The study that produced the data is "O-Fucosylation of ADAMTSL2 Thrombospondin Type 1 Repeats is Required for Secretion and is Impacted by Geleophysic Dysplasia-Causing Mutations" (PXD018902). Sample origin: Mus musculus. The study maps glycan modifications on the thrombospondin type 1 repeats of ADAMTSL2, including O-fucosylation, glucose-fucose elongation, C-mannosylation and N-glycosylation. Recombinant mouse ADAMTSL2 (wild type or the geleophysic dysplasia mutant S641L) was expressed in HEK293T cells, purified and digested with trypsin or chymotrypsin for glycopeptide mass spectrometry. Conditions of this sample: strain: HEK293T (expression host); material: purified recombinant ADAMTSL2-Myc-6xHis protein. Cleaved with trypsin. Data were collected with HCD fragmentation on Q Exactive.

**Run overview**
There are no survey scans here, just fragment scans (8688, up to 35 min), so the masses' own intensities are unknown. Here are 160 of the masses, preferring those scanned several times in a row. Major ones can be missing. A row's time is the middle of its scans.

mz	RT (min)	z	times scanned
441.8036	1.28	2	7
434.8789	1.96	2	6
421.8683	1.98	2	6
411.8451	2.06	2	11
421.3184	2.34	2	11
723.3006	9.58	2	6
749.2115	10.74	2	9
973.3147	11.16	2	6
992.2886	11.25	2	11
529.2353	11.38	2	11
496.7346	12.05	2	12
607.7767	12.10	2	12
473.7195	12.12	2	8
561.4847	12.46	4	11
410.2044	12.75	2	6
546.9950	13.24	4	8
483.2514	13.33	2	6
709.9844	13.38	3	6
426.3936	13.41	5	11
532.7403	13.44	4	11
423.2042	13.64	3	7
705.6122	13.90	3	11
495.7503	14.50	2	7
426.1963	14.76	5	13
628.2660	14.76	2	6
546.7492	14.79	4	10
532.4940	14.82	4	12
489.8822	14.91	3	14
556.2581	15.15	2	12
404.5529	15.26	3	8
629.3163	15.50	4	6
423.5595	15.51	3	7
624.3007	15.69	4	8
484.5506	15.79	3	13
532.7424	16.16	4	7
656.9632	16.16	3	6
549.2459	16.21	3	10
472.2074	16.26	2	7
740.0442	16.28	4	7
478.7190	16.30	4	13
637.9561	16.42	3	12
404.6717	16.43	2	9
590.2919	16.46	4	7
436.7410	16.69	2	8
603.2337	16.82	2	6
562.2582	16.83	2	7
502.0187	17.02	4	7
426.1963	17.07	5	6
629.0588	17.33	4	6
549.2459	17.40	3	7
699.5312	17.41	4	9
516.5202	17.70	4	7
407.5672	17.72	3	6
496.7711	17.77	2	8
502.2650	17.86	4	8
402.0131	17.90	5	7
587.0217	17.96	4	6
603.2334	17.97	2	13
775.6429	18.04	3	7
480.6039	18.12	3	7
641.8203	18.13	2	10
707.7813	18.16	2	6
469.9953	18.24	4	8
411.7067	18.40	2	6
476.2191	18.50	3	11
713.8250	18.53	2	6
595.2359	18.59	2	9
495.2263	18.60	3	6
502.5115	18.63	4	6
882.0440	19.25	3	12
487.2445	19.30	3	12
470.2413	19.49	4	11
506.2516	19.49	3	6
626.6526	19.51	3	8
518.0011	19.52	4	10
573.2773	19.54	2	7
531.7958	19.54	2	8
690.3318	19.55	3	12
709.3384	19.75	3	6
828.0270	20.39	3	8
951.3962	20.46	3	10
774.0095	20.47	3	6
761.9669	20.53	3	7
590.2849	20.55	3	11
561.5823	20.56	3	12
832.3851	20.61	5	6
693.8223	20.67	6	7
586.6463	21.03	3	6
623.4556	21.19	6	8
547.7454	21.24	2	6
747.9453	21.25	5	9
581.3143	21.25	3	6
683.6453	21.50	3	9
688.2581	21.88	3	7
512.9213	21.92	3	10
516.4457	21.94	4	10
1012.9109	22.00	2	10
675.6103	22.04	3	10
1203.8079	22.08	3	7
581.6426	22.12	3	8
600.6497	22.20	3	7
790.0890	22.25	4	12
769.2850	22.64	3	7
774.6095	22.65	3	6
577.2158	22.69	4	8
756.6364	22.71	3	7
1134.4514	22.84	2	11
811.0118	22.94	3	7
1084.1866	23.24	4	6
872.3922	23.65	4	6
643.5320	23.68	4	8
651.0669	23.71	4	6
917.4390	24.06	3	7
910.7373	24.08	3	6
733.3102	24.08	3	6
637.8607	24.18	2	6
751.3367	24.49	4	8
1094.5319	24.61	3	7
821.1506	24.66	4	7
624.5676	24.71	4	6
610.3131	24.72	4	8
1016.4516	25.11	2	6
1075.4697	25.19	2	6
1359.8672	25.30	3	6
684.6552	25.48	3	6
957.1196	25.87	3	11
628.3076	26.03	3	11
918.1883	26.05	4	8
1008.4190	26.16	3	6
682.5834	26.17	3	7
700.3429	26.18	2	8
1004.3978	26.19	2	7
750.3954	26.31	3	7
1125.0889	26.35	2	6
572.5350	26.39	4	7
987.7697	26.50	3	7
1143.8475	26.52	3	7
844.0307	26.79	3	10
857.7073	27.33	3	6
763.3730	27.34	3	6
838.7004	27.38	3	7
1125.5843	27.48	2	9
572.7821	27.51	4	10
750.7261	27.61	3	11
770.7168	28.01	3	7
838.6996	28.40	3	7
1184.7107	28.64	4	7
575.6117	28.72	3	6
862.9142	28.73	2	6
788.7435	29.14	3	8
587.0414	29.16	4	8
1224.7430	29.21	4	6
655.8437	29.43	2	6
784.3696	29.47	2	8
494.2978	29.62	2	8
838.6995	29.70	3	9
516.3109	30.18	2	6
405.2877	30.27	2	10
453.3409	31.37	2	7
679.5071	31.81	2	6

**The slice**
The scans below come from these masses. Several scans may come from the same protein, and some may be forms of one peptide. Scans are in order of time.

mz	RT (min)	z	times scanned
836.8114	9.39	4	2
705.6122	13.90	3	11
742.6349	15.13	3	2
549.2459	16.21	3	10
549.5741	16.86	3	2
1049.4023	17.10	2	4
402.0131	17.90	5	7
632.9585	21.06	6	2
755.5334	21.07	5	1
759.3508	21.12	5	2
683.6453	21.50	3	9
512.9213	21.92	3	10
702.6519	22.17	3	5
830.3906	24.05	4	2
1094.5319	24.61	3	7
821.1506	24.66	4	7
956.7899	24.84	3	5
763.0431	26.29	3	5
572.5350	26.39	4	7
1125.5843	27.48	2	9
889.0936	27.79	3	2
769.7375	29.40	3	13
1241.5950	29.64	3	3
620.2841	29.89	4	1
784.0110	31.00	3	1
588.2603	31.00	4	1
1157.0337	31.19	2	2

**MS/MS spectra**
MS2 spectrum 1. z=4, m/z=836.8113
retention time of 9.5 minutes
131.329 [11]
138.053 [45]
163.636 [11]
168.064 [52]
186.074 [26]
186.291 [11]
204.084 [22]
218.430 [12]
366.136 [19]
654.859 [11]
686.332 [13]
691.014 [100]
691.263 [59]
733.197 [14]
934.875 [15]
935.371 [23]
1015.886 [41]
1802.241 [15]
Leading candidate: no reliable match

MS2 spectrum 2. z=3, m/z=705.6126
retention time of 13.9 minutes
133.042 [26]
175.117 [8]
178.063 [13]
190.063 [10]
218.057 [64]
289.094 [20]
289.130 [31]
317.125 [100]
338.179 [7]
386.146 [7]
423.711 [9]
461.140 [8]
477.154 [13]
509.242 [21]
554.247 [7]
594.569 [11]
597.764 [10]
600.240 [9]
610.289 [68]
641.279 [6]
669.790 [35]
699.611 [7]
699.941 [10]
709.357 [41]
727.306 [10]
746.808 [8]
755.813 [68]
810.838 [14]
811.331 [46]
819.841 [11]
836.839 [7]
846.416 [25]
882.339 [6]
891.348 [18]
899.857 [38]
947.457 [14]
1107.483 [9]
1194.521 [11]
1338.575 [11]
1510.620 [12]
Leading candidate: C(+57.02)GVC(+57.02)QGDGSSC(+57.02)THVTGNYR (99%)
Fragment annotation: 175.117 (y1), 338.179 (y2), 509.242 (y4), 610.289 (y5), 709.357 (y6), 846.416 (y7), 423.711 (y7(2+)), 947.457 (y8), 1107.483 (y9), 554.247 (y9(2+)), 1194.521 (y10), 597.764 (y10(2+)), 641.279 (y11(2+)), 1338.575 (y12), 669.790 (y12(2+)), 727.306 (y13(2+)), 1510.620 (y14), 755.813 (y14(2+)), 819.841 (y15(2+)), 899.857 (y16(2+)), 600.240 (y16(3+)), 218.057 (b2), 317.125 (b3), 477.154 (b4), 746.808 (y14-H2O(2+)), 810.838 (y15-H2O(2+)), 811.331 (y15-NH3(2+)), 891.348 (y16-NH3(2+)), 133.042 (a1), 190.063 (a2), 289.130 (a3), 699.611 (precursor-H2O(3+)), 699.941 (precursor-NH3(3+)), 289.094 (int. C(+57.02)Q), 461.140 (int. C(+57.02)QGD)

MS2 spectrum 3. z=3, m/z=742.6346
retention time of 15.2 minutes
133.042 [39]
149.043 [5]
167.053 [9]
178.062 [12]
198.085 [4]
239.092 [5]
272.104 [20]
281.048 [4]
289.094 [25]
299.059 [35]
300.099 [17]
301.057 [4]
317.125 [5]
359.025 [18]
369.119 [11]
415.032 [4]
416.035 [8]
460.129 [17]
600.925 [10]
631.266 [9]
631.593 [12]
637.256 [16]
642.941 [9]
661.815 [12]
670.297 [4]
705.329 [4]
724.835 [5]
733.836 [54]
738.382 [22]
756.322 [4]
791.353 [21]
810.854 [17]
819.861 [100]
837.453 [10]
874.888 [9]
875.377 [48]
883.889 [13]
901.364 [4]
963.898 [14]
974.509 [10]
Leading candidate: C(+39.99)GVC(+57.02)QGDGSSC(+57.02)THVTGNYRK (70%)
Fragment annotation: 738.382 (y6), 837.453 (y7), 974.509 (y8), 661.815 (y11(2+)), 705.329 (y12(2+)), 733.836 (y13(2+)), 791.353 (y14(2+)), 819.861 (y15(2+)), 883.889 (y16(2+)), 963.898 (y17(2+)), 642.941 (y17(3+)), 300.099 (b3), 460.129 (b4), 724.835 (y13-H2O(2+)), 810.854 (y15-H2O(2+)), 874.888 (y16-H2O(2+)), 875.377 (y16-NH3(2+)), 272.104 (a3), 289.094 (int. C(+57.02)Q), 317.125 (int. GVC(+57.02)), 133.042 (imm C(cam))

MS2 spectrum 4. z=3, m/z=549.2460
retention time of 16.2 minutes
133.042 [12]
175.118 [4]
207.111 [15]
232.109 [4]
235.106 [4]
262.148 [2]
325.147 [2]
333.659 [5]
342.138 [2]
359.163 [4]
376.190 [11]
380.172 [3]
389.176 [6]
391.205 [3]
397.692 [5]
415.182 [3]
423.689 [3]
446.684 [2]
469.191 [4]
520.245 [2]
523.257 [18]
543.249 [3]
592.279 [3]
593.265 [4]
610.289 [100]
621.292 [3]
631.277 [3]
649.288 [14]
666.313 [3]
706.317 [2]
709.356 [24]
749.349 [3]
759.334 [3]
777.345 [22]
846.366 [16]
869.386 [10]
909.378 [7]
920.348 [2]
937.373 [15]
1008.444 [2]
Leading candidate: SFREEQC(+57.02)VSFNSR (99%)
Fragment annotation: 175.118 (y1), 262.148 (y2), 376.190 (y3), 523.257 (y4), 610.289 (y5), 709.356 (y6), 869.386 (y7), 706.317 (y11(2+)), 235.106 (b2), 391.205 (b3), 520.245 (b4), 649.288 (b5), 325.147 (b5(2+)), 777.345 (b6), 389.176 (b6(2+)), 937.373 (b7), 469.191 (b7(2+)), 359.163 (y3-NH3), 592.279 (y5-H2O), 593.265 (y5-NH3), 631.277 (b5-H2O), 759.334 (b6-H2O), 380.172 (b6-H2O(2+)), 920.348 (b7-NH3), 207.111 (a2), 621.292 (a5), 749.349 (a6), 909.378 (a7), 543.249 (int. REEQ), 133.042 (imm C(cam))

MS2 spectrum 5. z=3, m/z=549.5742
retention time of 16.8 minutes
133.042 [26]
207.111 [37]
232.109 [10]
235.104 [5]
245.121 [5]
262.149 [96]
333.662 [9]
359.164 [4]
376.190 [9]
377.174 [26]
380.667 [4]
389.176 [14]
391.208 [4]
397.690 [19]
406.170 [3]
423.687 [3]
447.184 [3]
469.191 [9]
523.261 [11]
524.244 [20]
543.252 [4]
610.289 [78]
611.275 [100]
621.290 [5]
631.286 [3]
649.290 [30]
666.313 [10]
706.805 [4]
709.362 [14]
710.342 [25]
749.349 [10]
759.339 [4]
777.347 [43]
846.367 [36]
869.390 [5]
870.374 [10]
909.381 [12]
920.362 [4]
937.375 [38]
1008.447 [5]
Compared with scan 4, this peptide measures about 0.98 Da heavier. Recurring here: that scan's b2, b3, b5, b6, b6(2+), b7, b7(2+) and y2. Moved by the same mass: that scan's y3 to 377.174, y4 to 524.244, y5 to 611.275, y6 to 710.342, y7 to 870.374.
Leading candidate: SFREEQC(+57.02)VSFN(+0.98)SR (99%)
Fragment annotation: 262.149 (y2), 377.174 (y3), 524.244 (y4), 611.275 (y5), 710.342 (y6), 870.374 (y7), 706.805 (y11(2+)), 235.104 (b2), 391.208 (b3), 649.290 (b5), 777.347 (b6), 389.176 (b6(2+)), 937.375 (b7), 469.191 (b7(2+)), 245.121 (y2-NH3), 359.164 (y3-H2O), 631.286 (b5-H2O), 759.339 (b6-H2O), 380.667 (b6-NH3(2+)), 920.362 (b7-NH3), 207.111 (a2), 621.290 (a5), 749.349 (a6), 909.381 (a7), 133.042 (imm C(cam))

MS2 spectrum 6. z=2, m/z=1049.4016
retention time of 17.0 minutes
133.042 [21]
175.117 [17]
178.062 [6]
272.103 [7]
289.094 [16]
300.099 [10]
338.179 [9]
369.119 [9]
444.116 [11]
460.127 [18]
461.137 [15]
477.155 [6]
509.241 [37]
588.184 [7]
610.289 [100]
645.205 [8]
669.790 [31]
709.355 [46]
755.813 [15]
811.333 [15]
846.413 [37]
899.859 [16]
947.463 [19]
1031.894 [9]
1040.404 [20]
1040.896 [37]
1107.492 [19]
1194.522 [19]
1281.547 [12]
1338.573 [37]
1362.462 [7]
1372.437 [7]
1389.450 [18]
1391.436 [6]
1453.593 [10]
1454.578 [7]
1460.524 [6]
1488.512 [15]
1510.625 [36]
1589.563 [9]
Leading candidate: unknown

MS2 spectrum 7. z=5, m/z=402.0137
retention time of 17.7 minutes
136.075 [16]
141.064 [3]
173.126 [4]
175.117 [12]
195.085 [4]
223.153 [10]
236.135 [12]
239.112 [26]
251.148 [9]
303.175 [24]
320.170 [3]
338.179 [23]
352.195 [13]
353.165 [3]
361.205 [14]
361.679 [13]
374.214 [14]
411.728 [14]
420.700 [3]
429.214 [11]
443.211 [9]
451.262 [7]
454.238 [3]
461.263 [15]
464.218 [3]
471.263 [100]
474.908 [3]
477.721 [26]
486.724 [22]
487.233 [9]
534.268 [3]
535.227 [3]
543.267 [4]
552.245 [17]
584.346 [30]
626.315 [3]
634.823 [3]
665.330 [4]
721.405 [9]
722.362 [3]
Leading candidate: KGN(+0.98)NHLGYSLVTHIPAGAR (55%) / KGNN(+0.98)HLGYSLVTHIPAGAR (40%)
Too few site-determining ions to place the modification firmly.
Fragment annotation for the first candidate: 175.117 (y1), 303.175 (y3), 374.214 (y4), 471.263 (y5), 236.135 (y5(2+)), 584.346 (y6), 721.405 (y7), 361.205 (y7(2+)), 411.728 (y8(2+)), 461.263 (y9(2+)), 552.245 (b5), 665.330 (b6), 361.679 (b7(2+)), 443.211 (b8(2+)), 486.724 (b9(2+)), 543.267 (b10(2+)), 429.214 (b12(3+)), 474.908 (b13(3+)), 454.238 (y5-NH3), 535.227 (b5-NH3), 353.165 (b7-NH3(2+)), 477.721 (b9-H2O(2+)), 223.153 (int. HL-CO), 239.112 (int. TH), 251.148 (int. HL), 320.170 (int. VTH-H2O), 338.179 (int. VTH), 352.195 (int. THI), 451.262 (int. LVTH), 136.075 (imm Y)

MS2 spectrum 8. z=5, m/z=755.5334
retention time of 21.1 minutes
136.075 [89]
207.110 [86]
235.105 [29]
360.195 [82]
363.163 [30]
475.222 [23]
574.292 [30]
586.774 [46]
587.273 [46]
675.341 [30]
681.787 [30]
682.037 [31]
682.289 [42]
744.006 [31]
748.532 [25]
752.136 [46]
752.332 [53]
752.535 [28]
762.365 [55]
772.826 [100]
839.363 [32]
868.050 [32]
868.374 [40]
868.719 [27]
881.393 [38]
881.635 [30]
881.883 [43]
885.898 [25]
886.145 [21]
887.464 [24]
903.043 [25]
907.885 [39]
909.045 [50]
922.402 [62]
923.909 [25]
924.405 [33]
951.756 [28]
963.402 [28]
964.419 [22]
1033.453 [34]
Leading candidate: AYQWKPLYPDDYVHISSKPC(+57.02)DLHC(+57.02)STVDGQR with a calcium ion in place of two protons (+37.947 Da) (unlocalised) (90%)
Fragment annotation: 360.195 (y3), 475.222 (y4), 574.292 (y5), 675.341 (y6), 762.365 (y7), 922.402 (y8), 586.774 (y10(2+)), 772.826 (y13(2+)), 587.273 (y15(3+)), 923.909 (y16(2+)), 235.105 (b2), 363.163 (b3), 887.464 (b7), 839.363 (b13(2+)), 907.885 (b14(2+)), 964.419 (b15(2+)), 744.006 (b18(3+)), 868.050 (b21(3+)), 207.110 (a2), 752.136 (precursor-NH3(5+)), 136.075 (imm Y), 752.332 (precursor-NH3(5+) isotope), 752.535 (precursor-NH3(5+) 2nd isotope), 924.405 (y16(2+) isotope)

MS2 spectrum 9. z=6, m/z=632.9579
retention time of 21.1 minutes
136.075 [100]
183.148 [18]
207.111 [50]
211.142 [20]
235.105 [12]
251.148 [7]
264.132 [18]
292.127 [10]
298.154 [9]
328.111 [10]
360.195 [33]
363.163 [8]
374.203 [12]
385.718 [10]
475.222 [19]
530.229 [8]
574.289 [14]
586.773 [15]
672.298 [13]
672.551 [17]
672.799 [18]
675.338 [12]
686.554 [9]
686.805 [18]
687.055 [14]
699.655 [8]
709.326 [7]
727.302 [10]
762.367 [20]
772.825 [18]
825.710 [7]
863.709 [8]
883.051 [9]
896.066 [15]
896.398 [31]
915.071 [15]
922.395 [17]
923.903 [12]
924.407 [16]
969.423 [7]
Leading candidate: no peptide assigned

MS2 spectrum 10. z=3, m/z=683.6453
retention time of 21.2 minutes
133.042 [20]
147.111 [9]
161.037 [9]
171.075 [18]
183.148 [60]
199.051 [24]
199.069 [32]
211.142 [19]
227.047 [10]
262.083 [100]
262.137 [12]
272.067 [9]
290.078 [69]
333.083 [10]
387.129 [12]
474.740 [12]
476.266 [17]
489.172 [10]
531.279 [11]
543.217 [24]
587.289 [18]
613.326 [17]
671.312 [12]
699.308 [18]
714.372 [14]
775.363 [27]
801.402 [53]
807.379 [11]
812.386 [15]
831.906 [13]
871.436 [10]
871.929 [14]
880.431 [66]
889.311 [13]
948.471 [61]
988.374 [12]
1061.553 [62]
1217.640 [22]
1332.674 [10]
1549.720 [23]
Leading candidate: C(+57.02)EPIGC(+57.02)DGVLFSTHTLDK (99%)
Fragment annotation: 147.111 (y1), 262.137 (y2), 476.266 (y4), 613.326 (y5), 714.372 (y6), 801.402 (y7), 948.471 (y8), 474.740 (y8(2+)), 1061.553 (y9), 531.279 (y9(2+)), 1217.640 (y11), 1332.674 (y12), 1549.720 (y14), 775.363 (y14(2+)), 831.906 (y15(2+)), 880.431 (y16(2+)), 587.289 (y16(3+)), 290.078 (b2), 387.129 (b3), 889.311 (b8), 988.374 (b9), 272.067 (b2-H2O), 133.042 (a1), 262.083 (a2), 183.148 (int. PI-CO), 211.142 (int. PI), 333.083 (int. GC(+57.02)D), 543.217 (int. PIGC(+57.02)D)

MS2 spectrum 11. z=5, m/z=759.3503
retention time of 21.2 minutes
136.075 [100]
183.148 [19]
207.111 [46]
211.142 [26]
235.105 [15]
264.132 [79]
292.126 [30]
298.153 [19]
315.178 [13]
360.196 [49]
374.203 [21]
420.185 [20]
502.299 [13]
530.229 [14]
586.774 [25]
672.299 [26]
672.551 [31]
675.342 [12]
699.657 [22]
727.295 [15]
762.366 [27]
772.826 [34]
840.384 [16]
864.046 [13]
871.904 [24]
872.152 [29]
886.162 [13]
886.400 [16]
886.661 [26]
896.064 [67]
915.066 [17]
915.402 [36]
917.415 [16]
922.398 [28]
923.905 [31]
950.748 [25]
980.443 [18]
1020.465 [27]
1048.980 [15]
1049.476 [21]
Leading candidate: (+57.02)-AYQWKPLYPDDYVHISSKPC(+57.02)DLHC(+57.02)STVDGQR (35%)
Fragment annotation: 360.196 (y3), 675.342 (y6), 762.366 (y7), 922.398 (y8), 530.229 (y9(2+)), 586.774 (y10(2+)), 772.826 (y13(2+)), 923.905 (y16(2+)), 980.443 (y17(2+)), 1048.980 (y18(2+)), 699.657 (y18(3+)), 896.064 (y23(3+)), 1020.465 (y26(3+)), 292.126 (b2), 420.185 (b3), 917.415 (b14(2+)), 915.402 (y16-NH3(2+)), 840.384 (b13-NH3(2+)), 264.132 (a2), 183.148 (int. PL-CO), 211.142 (int. PL), 315.178 (int. WK), 374.203 (int. PLY), 502.299 (int. KPLY), 727.295 (int. PDDYVH), 136.075 (imm Y), 1049.476 (y18(2+) isotope)

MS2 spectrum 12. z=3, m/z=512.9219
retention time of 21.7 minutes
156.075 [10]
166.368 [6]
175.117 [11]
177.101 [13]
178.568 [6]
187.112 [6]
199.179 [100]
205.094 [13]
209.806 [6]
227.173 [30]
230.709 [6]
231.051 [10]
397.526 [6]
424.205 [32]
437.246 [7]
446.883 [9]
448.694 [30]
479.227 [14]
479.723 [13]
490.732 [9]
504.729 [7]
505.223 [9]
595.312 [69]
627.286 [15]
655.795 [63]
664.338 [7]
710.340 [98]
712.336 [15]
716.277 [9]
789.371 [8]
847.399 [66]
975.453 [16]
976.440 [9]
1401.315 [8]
Leading candidate: LLGFMQHN(+0.98)GSLYR (99%)
Fragment annotation: 175.117 (y1), 595.312 (y5), 710.340 (y6), 847.399 (y7), 424.205 (y7(2+)), 975.453 (y8), 627.286 (y10(2+)), 655.795 (y11(2+)), 712.336 (y12(2+)), 227.173 (b2), 479.227 (y8-H2O(2+)), 479.723 (y8-NH3(2+)), 199.179 (a2), 177.101 (int. GF-CO), 205.094 (int. GF)

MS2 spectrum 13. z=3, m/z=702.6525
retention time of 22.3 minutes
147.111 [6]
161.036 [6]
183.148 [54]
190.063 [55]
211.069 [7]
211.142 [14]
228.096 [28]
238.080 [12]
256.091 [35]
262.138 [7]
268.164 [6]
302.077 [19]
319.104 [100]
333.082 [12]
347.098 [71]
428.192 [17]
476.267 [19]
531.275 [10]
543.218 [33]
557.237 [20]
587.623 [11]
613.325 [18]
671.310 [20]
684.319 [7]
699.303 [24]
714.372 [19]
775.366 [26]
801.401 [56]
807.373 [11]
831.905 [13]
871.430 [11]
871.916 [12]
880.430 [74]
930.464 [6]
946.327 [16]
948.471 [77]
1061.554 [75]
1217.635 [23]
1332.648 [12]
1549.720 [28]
Against scan 10, this peptide measures about 57.02 Da heavier. The peaks in common include that scan's y8, y9, y9(2+), y11, y14, y14(2+), y15(2+) and y16(2+). Moved by the same mass: that scan's b2 to 347.098, b8 to 946.327.
Leading candidate: (+57.02)-C(+57.02)EPIGC(+57.02)DGVLFSTHTLDK (70%) / C(+57.02)E(+57.02)PIGC(+57.02)DGVLFSTHTLDK (15%)
Too few site-determining ions to place the modification firmly.
Fragment annotation for the first candidate: 147.111 (y1), 262.138 (y2), 476.267 (y4), 613.325 (y5), 714.372 (y6), 801.401 (y7), 948.471 (y8), 1061.554 (y9), 531.275 (y9(2+)), 1217.635 (y11), 1549.720 (y14), 775.366 (y14(2+)), 831.905 (y15(2+)), 880.430 (y16(2+)), 347.098 (b2), 557.237 (b4), 946.327 (b8), 930.464 (y8-H2O), 871.430 (y16-H2O(2+)), 871.916 (y16-NH3(2+)), 190.063 (a1), 319.104 (a2), 183.148 (int. PI-CO), 211.142 (int. PI), 268.164 (int. PIG), 333.082 (int. GC(+57.02)D), 428.192 (int. PIGC(+57.02)), 543.218 (int. PIGC(+57.02)D)

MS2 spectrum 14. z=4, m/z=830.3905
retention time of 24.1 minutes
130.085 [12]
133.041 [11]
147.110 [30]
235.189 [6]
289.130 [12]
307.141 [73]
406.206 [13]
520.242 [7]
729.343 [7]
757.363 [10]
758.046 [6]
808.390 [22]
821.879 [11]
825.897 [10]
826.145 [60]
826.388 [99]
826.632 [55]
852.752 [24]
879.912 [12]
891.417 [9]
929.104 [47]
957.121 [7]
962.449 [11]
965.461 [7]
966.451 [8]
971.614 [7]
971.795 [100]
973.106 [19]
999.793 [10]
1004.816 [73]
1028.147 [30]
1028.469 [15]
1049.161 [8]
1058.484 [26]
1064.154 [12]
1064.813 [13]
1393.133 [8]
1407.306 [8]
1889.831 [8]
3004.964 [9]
Leading candidate: unassigned

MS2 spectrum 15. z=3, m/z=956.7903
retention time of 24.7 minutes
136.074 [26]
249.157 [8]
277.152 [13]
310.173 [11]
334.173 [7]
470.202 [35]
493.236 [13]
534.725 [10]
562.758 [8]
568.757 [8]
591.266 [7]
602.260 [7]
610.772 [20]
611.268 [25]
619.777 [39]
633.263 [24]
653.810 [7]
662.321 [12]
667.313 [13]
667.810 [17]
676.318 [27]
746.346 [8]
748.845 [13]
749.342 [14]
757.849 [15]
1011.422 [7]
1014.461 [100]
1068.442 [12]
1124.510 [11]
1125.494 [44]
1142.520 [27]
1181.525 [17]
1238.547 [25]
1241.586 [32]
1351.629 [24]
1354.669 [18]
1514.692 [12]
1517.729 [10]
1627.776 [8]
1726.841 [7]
Leading candidate: no peptide assigned

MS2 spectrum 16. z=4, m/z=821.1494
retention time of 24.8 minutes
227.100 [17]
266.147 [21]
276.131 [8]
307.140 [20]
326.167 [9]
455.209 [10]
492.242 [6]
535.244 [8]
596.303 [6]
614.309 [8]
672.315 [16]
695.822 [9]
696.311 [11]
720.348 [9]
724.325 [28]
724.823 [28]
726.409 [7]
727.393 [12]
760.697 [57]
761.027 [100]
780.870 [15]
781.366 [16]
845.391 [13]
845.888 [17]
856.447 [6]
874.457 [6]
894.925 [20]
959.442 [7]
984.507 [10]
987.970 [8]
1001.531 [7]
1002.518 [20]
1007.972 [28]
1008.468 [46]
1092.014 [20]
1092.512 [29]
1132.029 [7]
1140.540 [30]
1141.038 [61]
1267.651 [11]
Leading candidate: LGLN(+0.98)SQLFQPPAPEVELGPSRGQESNEVC(+57.02)K (60%) / LGLNSQ(+0.98)LFQPPAPEVELGPSRGQESNEVC(+57.02)K (25%)
Too few site-determining ions to place the modification firmly.
Fragment annotation for the first candidate: 307.140 (y2), 535.244 (y4), 695.822 (y12(2+)), 724.325 (y13(2+)), 780.870 (y14(2+)), 845.391 (y15(2+)), 894.925 (y16(2+)), 959.442 (y17(2+)), 1007.972 (y18(2+)), 672.315 (y18(3+)), 1092.014 (y20(2+)), 1140.540 (y21(2+)), 760.697 (y21(3+)), 614.309 (b6), 727.393 (b7), 874.457 (b8), 1002.518 (b9), 1267.651 (b12), 1132.029 (y21-NH3(2+)), 596.303 (b6-H2O), 856.447 (b8-H2O), 984.507 (b9-H2O), 227.100 (int. PE), 266.147 (int. PPA), 276.131 (int. FQ), 326.167 (int. PEV), 455.209 (int. PEVE), 492.242 (int. PPAPE), 724.823 (y13(2+) isotope), 761.027 (y21(3+) isotope), 781.366 (y14(2+) isotope), 845.888 (y15(2+) isotope), 1008.468 (y18(2+) isotope), 1092.512 (y20(2+) isotope), 1141.038 (y21(2+) isotope)

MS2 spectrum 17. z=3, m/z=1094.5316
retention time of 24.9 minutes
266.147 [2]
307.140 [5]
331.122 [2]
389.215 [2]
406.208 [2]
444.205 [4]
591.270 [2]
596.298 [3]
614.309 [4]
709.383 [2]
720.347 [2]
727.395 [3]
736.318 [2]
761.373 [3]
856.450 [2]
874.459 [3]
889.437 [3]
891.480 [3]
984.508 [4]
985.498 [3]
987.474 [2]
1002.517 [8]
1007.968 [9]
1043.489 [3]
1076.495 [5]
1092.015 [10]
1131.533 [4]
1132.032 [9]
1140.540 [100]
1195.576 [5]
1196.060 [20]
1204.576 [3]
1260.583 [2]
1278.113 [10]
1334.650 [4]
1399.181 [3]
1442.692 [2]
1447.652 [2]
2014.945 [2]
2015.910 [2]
Leading candidate: LGLNSQ(+0.98)LFQPPAPEVELGPSRGQESNEVC(+57.02)K (70%) / LGLN(+0.98)SQLFQPPAPEVELGPSRGQESNEVC(+57.02)K (15%)
Too few site-determining ions to place the modification firmly.
Fragment annotation for the first candidate: 307.140 (y2), 406.208 (y3), 736.318 (y6), 1447.652 (y13), 2014.945 (y18), 1007.968 (y18(2+)), 1043.489 (y19(2+)), 1092.015 (y20(2+)), 1140.540 (y21(2+)), 1204.576 (y22(2+)), 1278.113 (y23(2+)), 1334.650 (y24(2+)), 1399.181 (y25(2+)), 1442.692 (y26(2+)), 614.309 (b6), 727.395 (b7), 874.459 (b8), 1002.517 (b9), 1131.533 (y21-H2O(2+)), 1132.032 (y21-NH3(2+)), 1195.576 (y22-H2O(2+)), 1196.060 (y22-NH3(2+)), 596.298 (b6-H2O), 709.383 (b7-H2O), 856.450 (b8-H2O), 984.508 (b9-H2O), 985.498 (b9-NH3), 266.147 (int. PPA), 331.122 (int. NSQ(+0.98)), 389.215 (int. LFQ), 444.205 (int. LNSQ(+0.98))

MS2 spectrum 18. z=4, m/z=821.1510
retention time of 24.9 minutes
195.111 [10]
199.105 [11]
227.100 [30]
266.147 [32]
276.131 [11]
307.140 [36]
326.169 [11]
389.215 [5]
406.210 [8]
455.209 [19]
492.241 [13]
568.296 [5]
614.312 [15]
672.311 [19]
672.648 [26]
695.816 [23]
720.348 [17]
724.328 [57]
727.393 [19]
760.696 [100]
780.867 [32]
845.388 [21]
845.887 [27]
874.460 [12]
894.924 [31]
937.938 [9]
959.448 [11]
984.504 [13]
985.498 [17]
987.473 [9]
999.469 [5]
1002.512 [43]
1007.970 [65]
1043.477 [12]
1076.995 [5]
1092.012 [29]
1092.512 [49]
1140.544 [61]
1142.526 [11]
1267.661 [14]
Leading candidate: LGLN(+0.98)SQLFQPPAPEVELGPSRGQESNEVC(+57.02)K (70%) / LGLNSQ(+0.98)LFQPPAPEVELGPSRGQESNEVC(+57.02)K (20%)
Too few site-determining ions to place the modification firmly.
Fragment annotation for the first candidate: 307.140 (y2), 406.210 (y3), 695.816 (y12(2+)), 724.328 (y13(2+)), 780.867 (y14(2+)), 845.388 (y15(2+)), 894.924 (y16(2+)), 959.448 (y17(2+)), 1007.970 (y18(2+)), 672.311 (y18(3+)), 1043.477 (y19(2+)), 1092.012 (y20(2+)), 1140.544 (y21(2+)), 760.696 (y21(3+)), 614.312 (b6), 727.393 (b7), 874.460 (b8), 1002.512 (b9), 1267.661 (b12), 999.469 (y18-NH3(2+)), 984.504 (b9-H2O), 985.498 (b9-NH3), 195.111 (int. PP), 199.105 (int. PE-CO), 227.100 (int. PE), 266.147 (int. PPA), 276.131 (int. FQ), 326.169 (int. PEV), 389.215 (int. QLF), 455.209 (int. PEVE), 492.241 (int. PPAPE), 568.296 (int. PEVEL), 672.648 (y18(3+) isotope), 845.887 (y15(2+) isotope), 1092.512 (y20(2+) isotope)

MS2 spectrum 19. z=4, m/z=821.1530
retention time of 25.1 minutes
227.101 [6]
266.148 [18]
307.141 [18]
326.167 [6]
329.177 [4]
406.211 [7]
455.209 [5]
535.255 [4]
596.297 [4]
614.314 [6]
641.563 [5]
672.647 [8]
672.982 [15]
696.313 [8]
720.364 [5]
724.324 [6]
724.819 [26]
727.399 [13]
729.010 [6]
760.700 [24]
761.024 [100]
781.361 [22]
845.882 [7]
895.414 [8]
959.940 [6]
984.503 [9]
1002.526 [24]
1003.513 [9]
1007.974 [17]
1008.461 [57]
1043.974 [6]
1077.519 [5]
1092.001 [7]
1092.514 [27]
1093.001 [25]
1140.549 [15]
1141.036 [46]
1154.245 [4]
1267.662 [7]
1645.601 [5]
Leading candidate: LGLNSQLFQPPAPEVELGPSRGQESN(+0.98)EVC(+57.02)K (70%) / LGLNSQLFQPPAPEVELGPSRGQ(+0.98)ESNEVC(+57.02)K (15%)
Too few site-determining ions to place the modification firmly.
Fragment annotation for the first candidate: 307.141 (y2), 406.211 (y3), 535.255 (y4), 696.313 (y12(2+)), 724.819 (y13(2+)), 781.361 (y14(2+)), 845.882 (y15(2+)), 895.414 (y16(2+)), 959.940 (y17(2+)), 1008.461 (y18(2+)), 672.647 (y18(3+)), 1043.974 (y19(2+)), 1092.514 (y20(2+)), 1141.036 (y21(2+)), 761.024 (y21(3+)), 596.297 (b6-NH3), 984.503 (b9-NH3), 227.101 (int. PE), 266.148 (int. PPA), 326.167 (int. PEV), 329.177 (int. SQL), 455.209 (int. PEVE), 672.982 (y18(3+) isotope)

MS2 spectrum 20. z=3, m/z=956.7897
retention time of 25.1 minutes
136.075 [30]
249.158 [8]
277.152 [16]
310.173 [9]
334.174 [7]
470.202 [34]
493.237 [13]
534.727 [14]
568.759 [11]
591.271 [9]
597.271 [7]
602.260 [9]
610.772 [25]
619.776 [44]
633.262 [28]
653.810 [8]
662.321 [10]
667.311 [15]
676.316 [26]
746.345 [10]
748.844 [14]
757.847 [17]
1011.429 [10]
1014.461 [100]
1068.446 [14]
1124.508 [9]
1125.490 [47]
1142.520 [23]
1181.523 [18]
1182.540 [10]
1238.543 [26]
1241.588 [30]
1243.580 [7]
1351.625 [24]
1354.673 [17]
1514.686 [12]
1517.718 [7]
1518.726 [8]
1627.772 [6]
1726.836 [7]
Leading candidate: no reliable match

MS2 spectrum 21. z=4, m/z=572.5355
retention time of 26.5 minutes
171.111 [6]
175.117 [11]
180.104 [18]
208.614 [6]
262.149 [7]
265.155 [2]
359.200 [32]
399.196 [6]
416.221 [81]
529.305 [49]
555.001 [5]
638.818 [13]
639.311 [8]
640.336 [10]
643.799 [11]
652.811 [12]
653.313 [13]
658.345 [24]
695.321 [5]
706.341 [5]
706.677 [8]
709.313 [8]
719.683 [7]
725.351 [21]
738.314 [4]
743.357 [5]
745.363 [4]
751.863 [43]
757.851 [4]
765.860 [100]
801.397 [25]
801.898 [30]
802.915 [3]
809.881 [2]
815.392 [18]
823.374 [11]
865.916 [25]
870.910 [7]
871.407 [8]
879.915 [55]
Leading candidate: not identified

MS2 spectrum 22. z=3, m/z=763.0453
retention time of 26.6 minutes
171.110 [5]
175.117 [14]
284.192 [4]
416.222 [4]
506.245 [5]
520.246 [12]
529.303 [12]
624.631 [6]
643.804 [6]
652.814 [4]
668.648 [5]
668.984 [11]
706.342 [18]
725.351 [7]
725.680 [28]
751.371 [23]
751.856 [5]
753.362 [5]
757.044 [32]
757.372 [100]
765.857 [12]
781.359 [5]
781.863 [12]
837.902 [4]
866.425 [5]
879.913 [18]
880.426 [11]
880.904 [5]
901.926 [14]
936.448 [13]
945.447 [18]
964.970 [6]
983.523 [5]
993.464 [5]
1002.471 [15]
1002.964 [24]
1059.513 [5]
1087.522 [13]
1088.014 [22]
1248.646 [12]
Leading candidate: LGLNSQLFQPPAPEVELGPSR plus a calcium ion in place of two protons (+37.947 Da), site not determined (90%)
Fragment annotation: 175.117 (y1), 416.222 (y4), 529.303 (y5), 643.804 (y12(2+)), 781.359 (y14(2+)), 837.902 (y15(2+)), 901.926 (y16(2+)), 945.447 (y17(2+)), 1002.471 (y18(2+)), 668.648 (y18(3+)), 706.342 (y19(3+)), 1087.522 (y20(2+)), 725.351 (y20(3+)), 171.110 (b2), 284.192 (b3), 936.448 (y17-H2O(2+)), 993.464 (y18-H2O(2+)), 983.523 (b9-H2O), 1248.646 (b12-H2O), 757.044 (precursor-H2O(3+)), 757.372 (precursor-NH3(3+)), 1002.964 (y18(2+) isotope)

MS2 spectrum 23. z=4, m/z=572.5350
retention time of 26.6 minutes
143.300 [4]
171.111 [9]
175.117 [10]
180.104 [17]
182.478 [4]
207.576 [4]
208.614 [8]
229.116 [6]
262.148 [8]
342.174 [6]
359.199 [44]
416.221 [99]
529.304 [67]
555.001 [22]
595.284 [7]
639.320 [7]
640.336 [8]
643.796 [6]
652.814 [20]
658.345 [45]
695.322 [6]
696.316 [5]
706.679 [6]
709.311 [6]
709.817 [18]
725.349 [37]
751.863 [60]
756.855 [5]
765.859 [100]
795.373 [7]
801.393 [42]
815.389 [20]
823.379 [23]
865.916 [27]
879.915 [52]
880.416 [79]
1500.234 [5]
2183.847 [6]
Leading candidate: LGLNSQLFQPPAPEVELGPSR with a potassium ion in place of a proton (+37.956 Da) (unlocalised) (40%)
Fragment annotation: 175.117 (y1), 262.148 (y2), 359.199 (y3), 180.104 (y3(2+)), 416.221 (y4), 208.614 (y4(2+)), 529.304 (y5), 795.373 (y7), 595.284 (y11(2+)), 171.111 (b2), 342.174 (y3-NH3)

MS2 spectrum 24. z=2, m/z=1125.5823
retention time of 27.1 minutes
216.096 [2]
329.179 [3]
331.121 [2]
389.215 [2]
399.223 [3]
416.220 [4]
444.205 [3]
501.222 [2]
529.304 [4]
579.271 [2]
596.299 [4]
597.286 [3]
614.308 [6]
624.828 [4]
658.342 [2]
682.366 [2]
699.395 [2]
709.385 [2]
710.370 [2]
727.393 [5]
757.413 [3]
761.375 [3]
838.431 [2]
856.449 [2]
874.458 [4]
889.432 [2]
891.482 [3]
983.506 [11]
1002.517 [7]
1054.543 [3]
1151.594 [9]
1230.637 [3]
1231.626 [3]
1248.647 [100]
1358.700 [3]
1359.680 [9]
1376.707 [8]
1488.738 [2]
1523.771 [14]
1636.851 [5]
Leading candidate: LGLN(+0.98)SQLFQPPAPEVELGPSR (95%)
Fragment annotation: 416.220 (y4), 529.304 (y5), 658.342 (y6), 757.413 (y7), 983.506 (y9), 1054.543 (y10), 1151.594 (y11), 1248.647 (y12), 624.828 (y12(2+)), 1376.707 (y13), 1523.771 (y14), 1636.851 (y15), 399.223 (b4), 614.308 (b6), 727.393 (b7), 874.458 (b8), 1002.517 (b9), 1230.637 (y12-H2O), 1231.626 (y12-NH3), 1358.700 (y13-H2O), 1359.680 (y13-NH3), 596.299 (b6-H2O), 597.286 (b6-NH3), 709.385 (b7-H2O), 710.370 (b7-NH3), 856.449 (b8-H2O), 699.395 (a7), 216.096 (int. SQ), 329.179 (int. SQL), 331.121 (int. N(+0.98)SQ), 389.215 (int. QLF), 444.205 (int. LN(+0.98)SQ)

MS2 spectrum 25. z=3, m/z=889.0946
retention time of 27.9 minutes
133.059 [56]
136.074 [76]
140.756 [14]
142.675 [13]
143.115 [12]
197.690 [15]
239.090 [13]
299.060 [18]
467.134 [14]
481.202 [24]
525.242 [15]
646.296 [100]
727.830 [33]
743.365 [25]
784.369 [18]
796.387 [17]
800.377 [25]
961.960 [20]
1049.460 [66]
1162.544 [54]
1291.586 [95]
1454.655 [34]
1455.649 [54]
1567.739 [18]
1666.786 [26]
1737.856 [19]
Leading candidate: RPMDVYETGIEYIVAQGPTNQGLN (90%)
Fragment annotation: 133.059 (y1), 743.365 (y7), 800.377 (y8), 1049.460 (b9), 525.242 (b9(2+)), 1162.544 (b10), 1291.586 (b11), 646.296 (b11(2+)), 1454.655 (b12), 727.830 (b12(2+)), 1567.739 (b13), 784.369 (b13(2+)), 1666.786 (b14), 1737.856 (b15), 961.960 (b17(2+)), 136.074 (imm Y), 1455.649 (b12 isotope)

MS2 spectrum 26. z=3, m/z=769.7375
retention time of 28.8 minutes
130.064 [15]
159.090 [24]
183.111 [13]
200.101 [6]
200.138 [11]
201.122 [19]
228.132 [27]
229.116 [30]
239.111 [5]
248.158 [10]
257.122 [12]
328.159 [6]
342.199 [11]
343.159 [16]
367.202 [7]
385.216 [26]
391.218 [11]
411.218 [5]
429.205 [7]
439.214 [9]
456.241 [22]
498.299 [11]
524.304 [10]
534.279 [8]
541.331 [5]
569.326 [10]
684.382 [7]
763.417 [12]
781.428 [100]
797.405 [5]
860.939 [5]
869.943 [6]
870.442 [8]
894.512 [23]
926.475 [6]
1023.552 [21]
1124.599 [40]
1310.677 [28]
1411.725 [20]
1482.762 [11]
Leading candidate: unknown

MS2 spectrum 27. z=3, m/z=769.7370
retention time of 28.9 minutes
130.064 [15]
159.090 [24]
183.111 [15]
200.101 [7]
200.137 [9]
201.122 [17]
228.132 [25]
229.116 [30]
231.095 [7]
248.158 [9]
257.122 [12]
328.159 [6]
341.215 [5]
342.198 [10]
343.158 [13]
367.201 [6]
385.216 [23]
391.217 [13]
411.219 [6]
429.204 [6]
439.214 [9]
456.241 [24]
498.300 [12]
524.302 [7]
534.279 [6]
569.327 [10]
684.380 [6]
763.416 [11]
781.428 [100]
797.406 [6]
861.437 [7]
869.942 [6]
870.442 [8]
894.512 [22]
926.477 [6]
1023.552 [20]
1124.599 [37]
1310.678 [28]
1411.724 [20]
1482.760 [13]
Leading candidate: no confident match

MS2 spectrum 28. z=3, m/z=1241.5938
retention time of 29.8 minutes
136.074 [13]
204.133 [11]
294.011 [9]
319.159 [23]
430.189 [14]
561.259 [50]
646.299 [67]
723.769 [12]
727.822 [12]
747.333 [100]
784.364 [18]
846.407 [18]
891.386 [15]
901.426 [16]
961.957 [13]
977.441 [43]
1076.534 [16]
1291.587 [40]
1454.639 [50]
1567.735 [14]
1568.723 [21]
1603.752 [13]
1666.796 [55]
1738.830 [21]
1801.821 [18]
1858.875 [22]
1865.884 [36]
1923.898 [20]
Compared with scan 25, the neutral mass is about 1057.50 Da heavier. Recurring here: scan 25's b11, b11(2+), b12, b12(2+), b13, b13(2+), b14 and b17(2+).
Leading candidate: RPMDVYETGIEYIVAQGPTNQGLNVMVWNQN(+0.98)GK (90%)
Fragment annotation: 204.133 (y2), 319.159 (y3), 561.259 (y5), 747.333 (y6), 846.407 (y7), 977.441 (y8), 891.386 (b7), 1291.587 (b11), 646.299 (b11(2+)), 1454.639 (b12), 727.822 (b12(2+)), 1567.735 (b13), 784.364 (b13(2+)), 1666.796 (b14), 1865.884 (b16), 961.957 (b17(2+)), 430.189 (y4-NH3), 1603.752 (y29-NH3(2+)), 136.074 (imm Y)

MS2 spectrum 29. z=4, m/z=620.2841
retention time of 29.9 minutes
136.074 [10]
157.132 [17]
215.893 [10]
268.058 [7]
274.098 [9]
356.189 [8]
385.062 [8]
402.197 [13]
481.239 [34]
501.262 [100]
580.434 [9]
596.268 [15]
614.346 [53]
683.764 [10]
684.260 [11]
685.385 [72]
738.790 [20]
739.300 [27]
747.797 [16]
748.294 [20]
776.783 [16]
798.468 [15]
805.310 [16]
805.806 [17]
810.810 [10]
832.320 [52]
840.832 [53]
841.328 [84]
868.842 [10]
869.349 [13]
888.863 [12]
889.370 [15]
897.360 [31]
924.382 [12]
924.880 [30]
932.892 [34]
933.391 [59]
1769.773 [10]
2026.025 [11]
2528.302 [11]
Leading candidate: KSADVLALADEAGFYFFNGNYK and a potassium ion in place of a proton (+37.956 Da), position not fixed by the fragments (40%)
Fragment annotation: 481.239 (y4), 747.797 (y12(2+)), 805.310 (y13(2+)), 840.832 (y14(2+)), 897.360 (y15(2+)), 932.892 (y16(2+)), 402.197 (b4), 501.262 (b5), 614.346 (b6), 685.385 (b7), 798.468 (b8), 738.790 (y12-H2O(2+)), 739.300 (y12-NH3(2+)), 832.320 (y14-NH3(2+)), 888.863 (y15-NH3(2+)), 924.382 (y16-NH3(2+)), 136.074 (imm Y), 748.294 (y12(2+) isotope), 805.806 (y13(2+) isotope), 841.328 (y14(2+) isotope), 889.370 (y15-NH3(2+) isotope), 933.391 (y16(2+) isotope)

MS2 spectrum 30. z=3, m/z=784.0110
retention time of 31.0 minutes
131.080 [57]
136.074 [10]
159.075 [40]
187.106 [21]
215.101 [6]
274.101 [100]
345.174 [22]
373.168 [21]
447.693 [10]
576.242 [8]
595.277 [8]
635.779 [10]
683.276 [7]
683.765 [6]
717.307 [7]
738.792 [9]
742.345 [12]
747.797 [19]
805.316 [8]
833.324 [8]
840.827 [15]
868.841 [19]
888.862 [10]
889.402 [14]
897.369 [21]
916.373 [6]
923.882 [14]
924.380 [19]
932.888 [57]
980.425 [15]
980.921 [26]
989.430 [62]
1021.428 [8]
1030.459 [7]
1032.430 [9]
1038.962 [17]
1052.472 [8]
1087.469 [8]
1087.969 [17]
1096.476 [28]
Leading candidate: unknown

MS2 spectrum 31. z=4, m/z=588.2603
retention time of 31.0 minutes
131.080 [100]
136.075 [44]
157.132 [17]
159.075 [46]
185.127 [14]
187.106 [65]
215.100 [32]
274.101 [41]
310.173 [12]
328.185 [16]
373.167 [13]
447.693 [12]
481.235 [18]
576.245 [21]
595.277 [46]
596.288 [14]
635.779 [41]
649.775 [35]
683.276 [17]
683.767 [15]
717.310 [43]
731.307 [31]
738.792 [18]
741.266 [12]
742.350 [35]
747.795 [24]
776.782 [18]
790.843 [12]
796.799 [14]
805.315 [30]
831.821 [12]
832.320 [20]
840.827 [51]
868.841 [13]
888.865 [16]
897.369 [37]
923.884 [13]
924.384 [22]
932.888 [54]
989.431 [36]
Leading candidate: no confident match

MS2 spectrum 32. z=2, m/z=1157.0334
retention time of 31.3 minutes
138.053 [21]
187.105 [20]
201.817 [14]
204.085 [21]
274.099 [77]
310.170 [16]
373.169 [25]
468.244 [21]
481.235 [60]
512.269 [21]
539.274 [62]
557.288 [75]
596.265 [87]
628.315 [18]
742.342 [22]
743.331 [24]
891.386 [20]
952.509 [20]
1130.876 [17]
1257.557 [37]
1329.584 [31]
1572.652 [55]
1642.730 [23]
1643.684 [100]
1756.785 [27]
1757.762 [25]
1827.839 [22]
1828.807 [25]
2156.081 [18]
Leading candidate: SADVLALADEAGFYFFN(+0.98)GNYK (98%)
Fragment annotation: 310.170 (y2), 481.235 (y4), 596.265 (y5), 743.331 (y6), 1257.557 (y10), 1572.652 (y13), 1643.684 (y14), 1756.785 (y15), 1827.839 (y16), 274.099 (b3), 373.169 (b4), 557.288 (b6), 468.244 (b5-H2O), 539.274 (b6-H2O)

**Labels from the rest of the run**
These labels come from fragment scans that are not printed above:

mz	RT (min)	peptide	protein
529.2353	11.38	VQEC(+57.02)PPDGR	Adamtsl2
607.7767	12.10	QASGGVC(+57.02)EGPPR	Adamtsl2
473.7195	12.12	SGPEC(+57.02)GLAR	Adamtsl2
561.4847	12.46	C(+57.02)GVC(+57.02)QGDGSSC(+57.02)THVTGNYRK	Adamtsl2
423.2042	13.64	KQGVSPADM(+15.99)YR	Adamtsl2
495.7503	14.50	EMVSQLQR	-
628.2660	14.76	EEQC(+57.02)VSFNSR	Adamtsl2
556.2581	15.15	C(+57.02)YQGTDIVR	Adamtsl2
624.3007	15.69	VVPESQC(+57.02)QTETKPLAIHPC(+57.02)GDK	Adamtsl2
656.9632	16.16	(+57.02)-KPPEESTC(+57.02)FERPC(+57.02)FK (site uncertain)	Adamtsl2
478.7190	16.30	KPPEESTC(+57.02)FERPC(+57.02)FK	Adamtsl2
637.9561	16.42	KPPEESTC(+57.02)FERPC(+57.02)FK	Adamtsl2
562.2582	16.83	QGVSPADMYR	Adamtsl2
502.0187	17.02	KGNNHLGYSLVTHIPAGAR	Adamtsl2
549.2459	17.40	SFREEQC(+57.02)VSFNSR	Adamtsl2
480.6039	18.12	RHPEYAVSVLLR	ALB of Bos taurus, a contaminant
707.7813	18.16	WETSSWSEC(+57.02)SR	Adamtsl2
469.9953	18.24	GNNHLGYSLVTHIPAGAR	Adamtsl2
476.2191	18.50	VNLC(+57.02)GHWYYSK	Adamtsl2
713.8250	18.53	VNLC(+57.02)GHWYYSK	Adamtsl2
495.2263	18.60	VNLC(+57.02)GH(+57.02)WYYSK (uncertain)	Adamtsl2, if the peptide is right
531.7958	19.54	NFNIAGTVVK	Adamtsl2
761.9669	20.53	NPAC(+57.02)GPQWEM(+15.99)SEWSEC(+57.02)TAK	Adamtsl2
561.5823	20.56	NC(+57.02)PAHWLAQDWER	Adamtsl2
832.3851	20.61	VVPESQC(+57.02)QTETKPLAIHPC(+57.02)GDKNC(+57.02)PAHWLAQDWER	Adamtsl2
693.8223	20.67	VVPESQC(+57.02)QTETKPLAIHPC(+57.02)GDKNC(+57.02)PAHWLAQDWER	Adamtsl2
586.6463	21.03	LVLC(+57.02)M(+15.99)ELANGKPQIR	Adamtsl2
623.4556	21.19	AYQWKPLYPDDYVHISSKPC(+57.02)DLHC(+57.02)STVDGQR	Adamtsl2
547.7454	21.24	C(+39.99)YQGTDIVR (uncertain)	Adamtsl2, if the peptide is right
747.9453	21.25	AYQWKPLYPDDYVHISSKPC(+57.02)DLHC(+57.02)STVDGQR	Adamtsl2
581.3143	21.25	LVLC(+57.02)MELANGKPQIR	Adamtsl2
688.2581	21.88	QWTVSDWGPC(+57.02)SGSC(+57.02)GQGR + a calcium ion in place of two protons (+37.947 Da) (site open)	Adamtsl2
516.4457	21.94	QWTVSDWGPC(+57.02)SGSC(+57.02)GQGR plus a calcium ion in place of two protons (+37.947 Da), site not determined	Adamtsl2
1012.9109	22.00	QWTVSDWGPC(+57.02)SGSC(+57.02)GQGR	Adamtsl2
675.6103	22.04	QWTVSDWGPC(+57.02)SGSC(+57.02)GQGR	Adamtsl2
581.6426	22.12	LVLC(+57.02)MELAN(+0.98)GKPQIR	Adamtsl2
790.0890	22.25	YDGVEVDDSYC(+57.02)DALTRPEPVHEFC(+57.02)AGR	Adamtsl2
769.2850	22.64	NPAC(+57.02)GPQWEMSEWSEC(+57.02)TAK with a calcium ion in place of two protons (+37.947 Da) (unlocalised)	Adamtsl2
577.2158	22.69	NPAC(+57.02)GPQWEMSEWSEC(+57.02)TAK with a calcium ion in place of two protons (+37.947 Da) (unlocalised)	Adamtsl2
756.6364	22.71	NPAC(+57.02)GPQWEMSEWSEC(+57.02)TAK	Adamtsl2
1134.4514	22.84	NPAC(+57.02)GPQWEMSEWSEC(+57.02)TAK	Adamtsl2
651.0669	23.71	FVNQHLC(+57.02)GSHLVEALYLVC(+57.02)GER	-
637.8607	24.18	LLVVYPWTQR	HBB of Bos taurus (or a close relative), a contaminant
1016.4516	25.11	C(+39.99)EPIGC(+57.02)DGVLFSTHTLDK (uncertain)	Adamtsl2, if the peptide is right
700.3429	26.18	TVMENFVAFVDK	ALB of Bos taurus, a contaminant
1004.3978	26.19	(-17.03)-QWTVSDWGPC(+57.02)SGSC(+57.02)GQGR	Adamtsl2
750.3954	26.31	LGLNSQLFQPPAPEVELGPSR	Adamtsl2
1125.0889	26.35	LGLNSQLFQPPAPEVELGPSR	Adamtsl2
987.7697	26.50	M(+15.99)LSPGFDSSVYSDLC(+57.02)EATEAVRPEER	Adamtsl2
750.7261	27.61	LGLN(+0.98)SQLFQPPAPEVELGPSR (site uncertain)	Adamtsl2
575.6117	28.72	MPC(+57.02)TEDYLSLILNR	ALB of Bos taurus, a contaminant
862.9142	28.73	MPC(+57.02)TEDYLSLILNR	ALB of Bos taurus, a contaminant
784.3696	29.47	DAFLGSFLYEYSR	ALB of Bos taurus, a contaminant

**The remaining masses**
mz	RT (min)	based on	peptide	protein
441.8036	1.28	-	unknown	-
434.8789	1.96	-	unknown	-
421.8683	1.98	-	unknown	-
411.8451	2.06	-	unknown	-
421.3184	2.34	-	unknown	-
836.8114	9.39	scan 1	unknown	-
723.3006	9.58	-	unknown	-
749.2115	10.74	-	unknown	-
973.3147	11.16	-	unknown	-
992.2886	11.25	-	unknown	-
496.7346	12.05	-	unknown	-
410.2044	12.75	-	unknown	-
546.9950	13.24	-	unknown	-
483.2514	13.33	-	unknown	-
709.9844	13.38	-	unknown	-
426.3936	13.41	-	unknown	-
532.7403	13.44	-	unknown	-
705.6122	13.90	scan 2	C(+57.02)GVC(+57.02)QGDGSSC(+57.02)THVTGNYR	Adamtsl2
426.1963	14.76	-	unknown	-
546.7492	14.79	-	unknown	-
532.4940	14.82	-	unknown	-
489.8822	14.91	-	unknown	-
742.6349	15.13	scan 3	C(+39.99)GVC(+57.02)QGDGSSC(+57.02)THVTGNYRK (uncertain)	Adamtsl2, if the peptide is right
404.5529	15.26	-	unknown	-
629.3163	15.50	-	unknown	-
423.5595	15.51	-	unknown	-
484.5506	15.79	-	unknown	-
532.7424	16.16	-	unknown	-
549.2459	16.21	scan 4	SFREEQC(+57.02)VSFNSR	Adamtsl2
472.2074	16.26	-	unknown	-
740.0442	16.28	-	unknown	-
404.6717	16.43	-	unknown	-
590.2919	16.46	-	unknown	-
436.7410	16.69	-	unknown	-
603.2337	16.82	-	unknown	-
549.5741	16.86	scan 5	SFREEQC(+57.02)VSFN(+0.98)SR	Adamtsl2
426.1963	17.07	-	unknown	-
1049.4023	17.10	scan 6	unknown	-
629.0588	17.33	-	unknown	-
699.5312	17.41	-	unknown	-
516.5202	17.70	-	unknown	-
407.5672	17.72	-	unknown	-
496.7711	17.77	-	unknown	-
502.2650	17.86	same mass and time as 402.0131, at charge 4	KGN(+0.98)NHLGYSLVTHIPAGAR (site uncertain)	Adamtsl2
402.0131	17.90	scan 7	KGN(+0.98)NHLGYSLVTHIPAGAR (site uncertain)	Adamtsl2
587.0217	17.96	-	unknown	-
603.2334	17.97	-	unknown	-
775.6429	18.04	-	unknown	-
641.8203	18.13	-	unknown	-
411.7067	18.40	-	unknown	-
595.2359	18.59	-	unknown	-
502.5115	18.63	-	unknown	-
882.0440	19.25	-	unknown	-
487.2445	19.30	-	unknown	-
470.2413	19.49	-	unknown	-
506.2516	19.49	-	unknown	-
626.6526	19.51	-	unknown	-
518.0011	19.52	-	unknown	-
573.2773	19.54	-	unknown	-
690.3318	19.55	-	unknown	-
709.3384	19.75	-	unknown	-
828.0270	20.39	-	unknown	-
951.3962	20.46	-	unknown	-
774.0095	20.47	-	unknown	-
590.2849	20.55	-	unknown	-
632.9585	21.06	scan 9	unknown	-
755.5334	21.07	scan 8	AYQWKPLYPDDYVHISSKPC(+57.02)DLHC(+57.02)STVDGQR and a calcium ion in place of two protons (+37.947 Da), position not fixed by the fragments	Adamtsl2
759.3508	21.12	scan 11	(+57.02)-AYQWKPLYPDDYVHISSKPC(+57.02)DLHC(+57.02)STVDGQR (only a guess)	Adamtsl2, if the peptide is right
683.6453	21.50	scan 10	C(+57.02)EPIGC(+57.02)DGVLFSTHTLDK	Adamtsl2
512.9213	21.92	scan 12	LLGFMQHN(+0.98)GSLYR	Adamtsl2
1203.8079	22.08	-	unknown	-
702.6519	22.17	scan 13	(+57.02)-C(+57.02)EPIGC(+57.02)DGVLFSTHTLDK (site uncertain)	Adamtsl2
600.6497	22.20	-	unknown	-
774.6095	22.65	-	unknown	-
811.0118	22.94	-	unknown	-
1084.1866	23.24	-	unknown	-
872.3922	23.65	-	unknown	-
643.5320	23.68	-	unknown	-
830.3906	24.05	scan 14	unknown	-
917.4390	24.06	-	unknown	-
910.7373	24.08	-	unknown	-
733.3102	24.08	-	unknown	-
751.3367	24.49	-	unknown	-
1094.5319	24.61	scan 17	LGLNSQ(+0.98)LFQPPAPEVELGPSRGQESNEVC(+57.02)K (site uncertain)	Adamtsl2
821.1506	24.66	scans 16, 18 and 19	LGLN(+0.98)SQLFQPPAPEVELGPSRGQESNEVC(+57.02)K (site uncertain)	Adamtsl2
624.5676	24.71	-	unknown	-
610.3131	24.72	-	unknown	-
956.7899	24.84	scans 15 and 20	unknown	-
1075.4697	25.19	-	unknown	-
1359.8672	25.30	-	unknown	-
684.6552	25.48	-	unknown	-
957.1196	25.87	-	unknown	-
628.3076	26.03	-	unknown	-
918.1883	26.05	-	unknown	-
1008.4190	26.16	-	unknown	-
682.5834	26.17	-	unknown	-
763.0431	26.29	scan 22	LGLNSQLFQPPAPEVELGPSR + a calcium ion in place of two protons (+37.947 Da) (site open)	Adamtsl2
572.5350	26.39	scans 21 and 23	LGLNSQLFQPPAPEVELGPSR, carrying a potassium ion in place of a proton (+37.956 Da) at an undetermined site (only a guess)	Adamtsl2, if the peptide is right
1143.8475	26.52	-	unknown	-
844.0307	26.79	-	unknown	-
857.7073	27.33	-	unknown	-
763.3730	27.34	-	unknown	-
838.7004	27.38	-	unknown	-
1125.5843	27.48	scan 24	LGLN(+0.98)SQLFQPPAPEVELGPSR	Adamtsl2
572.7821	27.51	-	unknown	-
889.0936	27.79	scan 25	RPMDVYETGIEYIVAQGPTNQGLN	Adamtsl2
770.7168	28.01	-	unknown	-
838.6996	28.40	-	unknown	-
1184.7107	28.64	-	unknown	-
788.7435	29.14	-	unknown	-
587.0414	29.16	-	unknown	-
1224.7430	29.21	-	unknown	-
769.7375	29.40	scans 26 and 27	unknown	-
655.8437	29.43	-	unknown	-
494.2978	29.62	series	likely a PEG-type polymer or detergent, in a series 44.026 Da apart in neutral mass	-
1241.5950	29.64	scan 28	RPMDVYETGIEYIVAQGPTNQGLNVMVWNQN(+0.98)GK	Adamtsl2
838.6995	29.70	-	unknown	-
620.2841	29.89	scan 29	KSADVLALADEAGFYFFNGNYK with a potassium ion in place of a proton (+37.956 Da); the site is not settled (only a guess)	Adamtsl2, if the peptide is right
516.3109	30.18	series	likely a PEG-type polymer or detergent, in a series 44.026 Da apart in neutral mass	-
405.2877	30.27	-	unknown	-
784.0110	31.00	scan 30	unknown	-
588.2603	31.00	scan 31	unknown	-
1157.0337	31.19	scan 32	SADVLALADEAGFYFFN(+0.98)GNYK	Adamtsl2
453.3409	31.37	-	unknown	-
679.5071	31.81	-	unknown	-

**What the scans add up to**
- Scans 2, 4, 5, 7, 8, 10, 12, 13, 16, 17, 18, 19, 22, 24, 25, 28 and 32: 11 peptides of ADAMTS-like protein 2 (Adamtsl2, Q7TSK7). These scans cover residues 111-123, 129-159, 185-240, 250-270, 288-320, 367-379 and 386-415 of its 957 residues. Scans 3, 11, 23 and 29 may belong here too.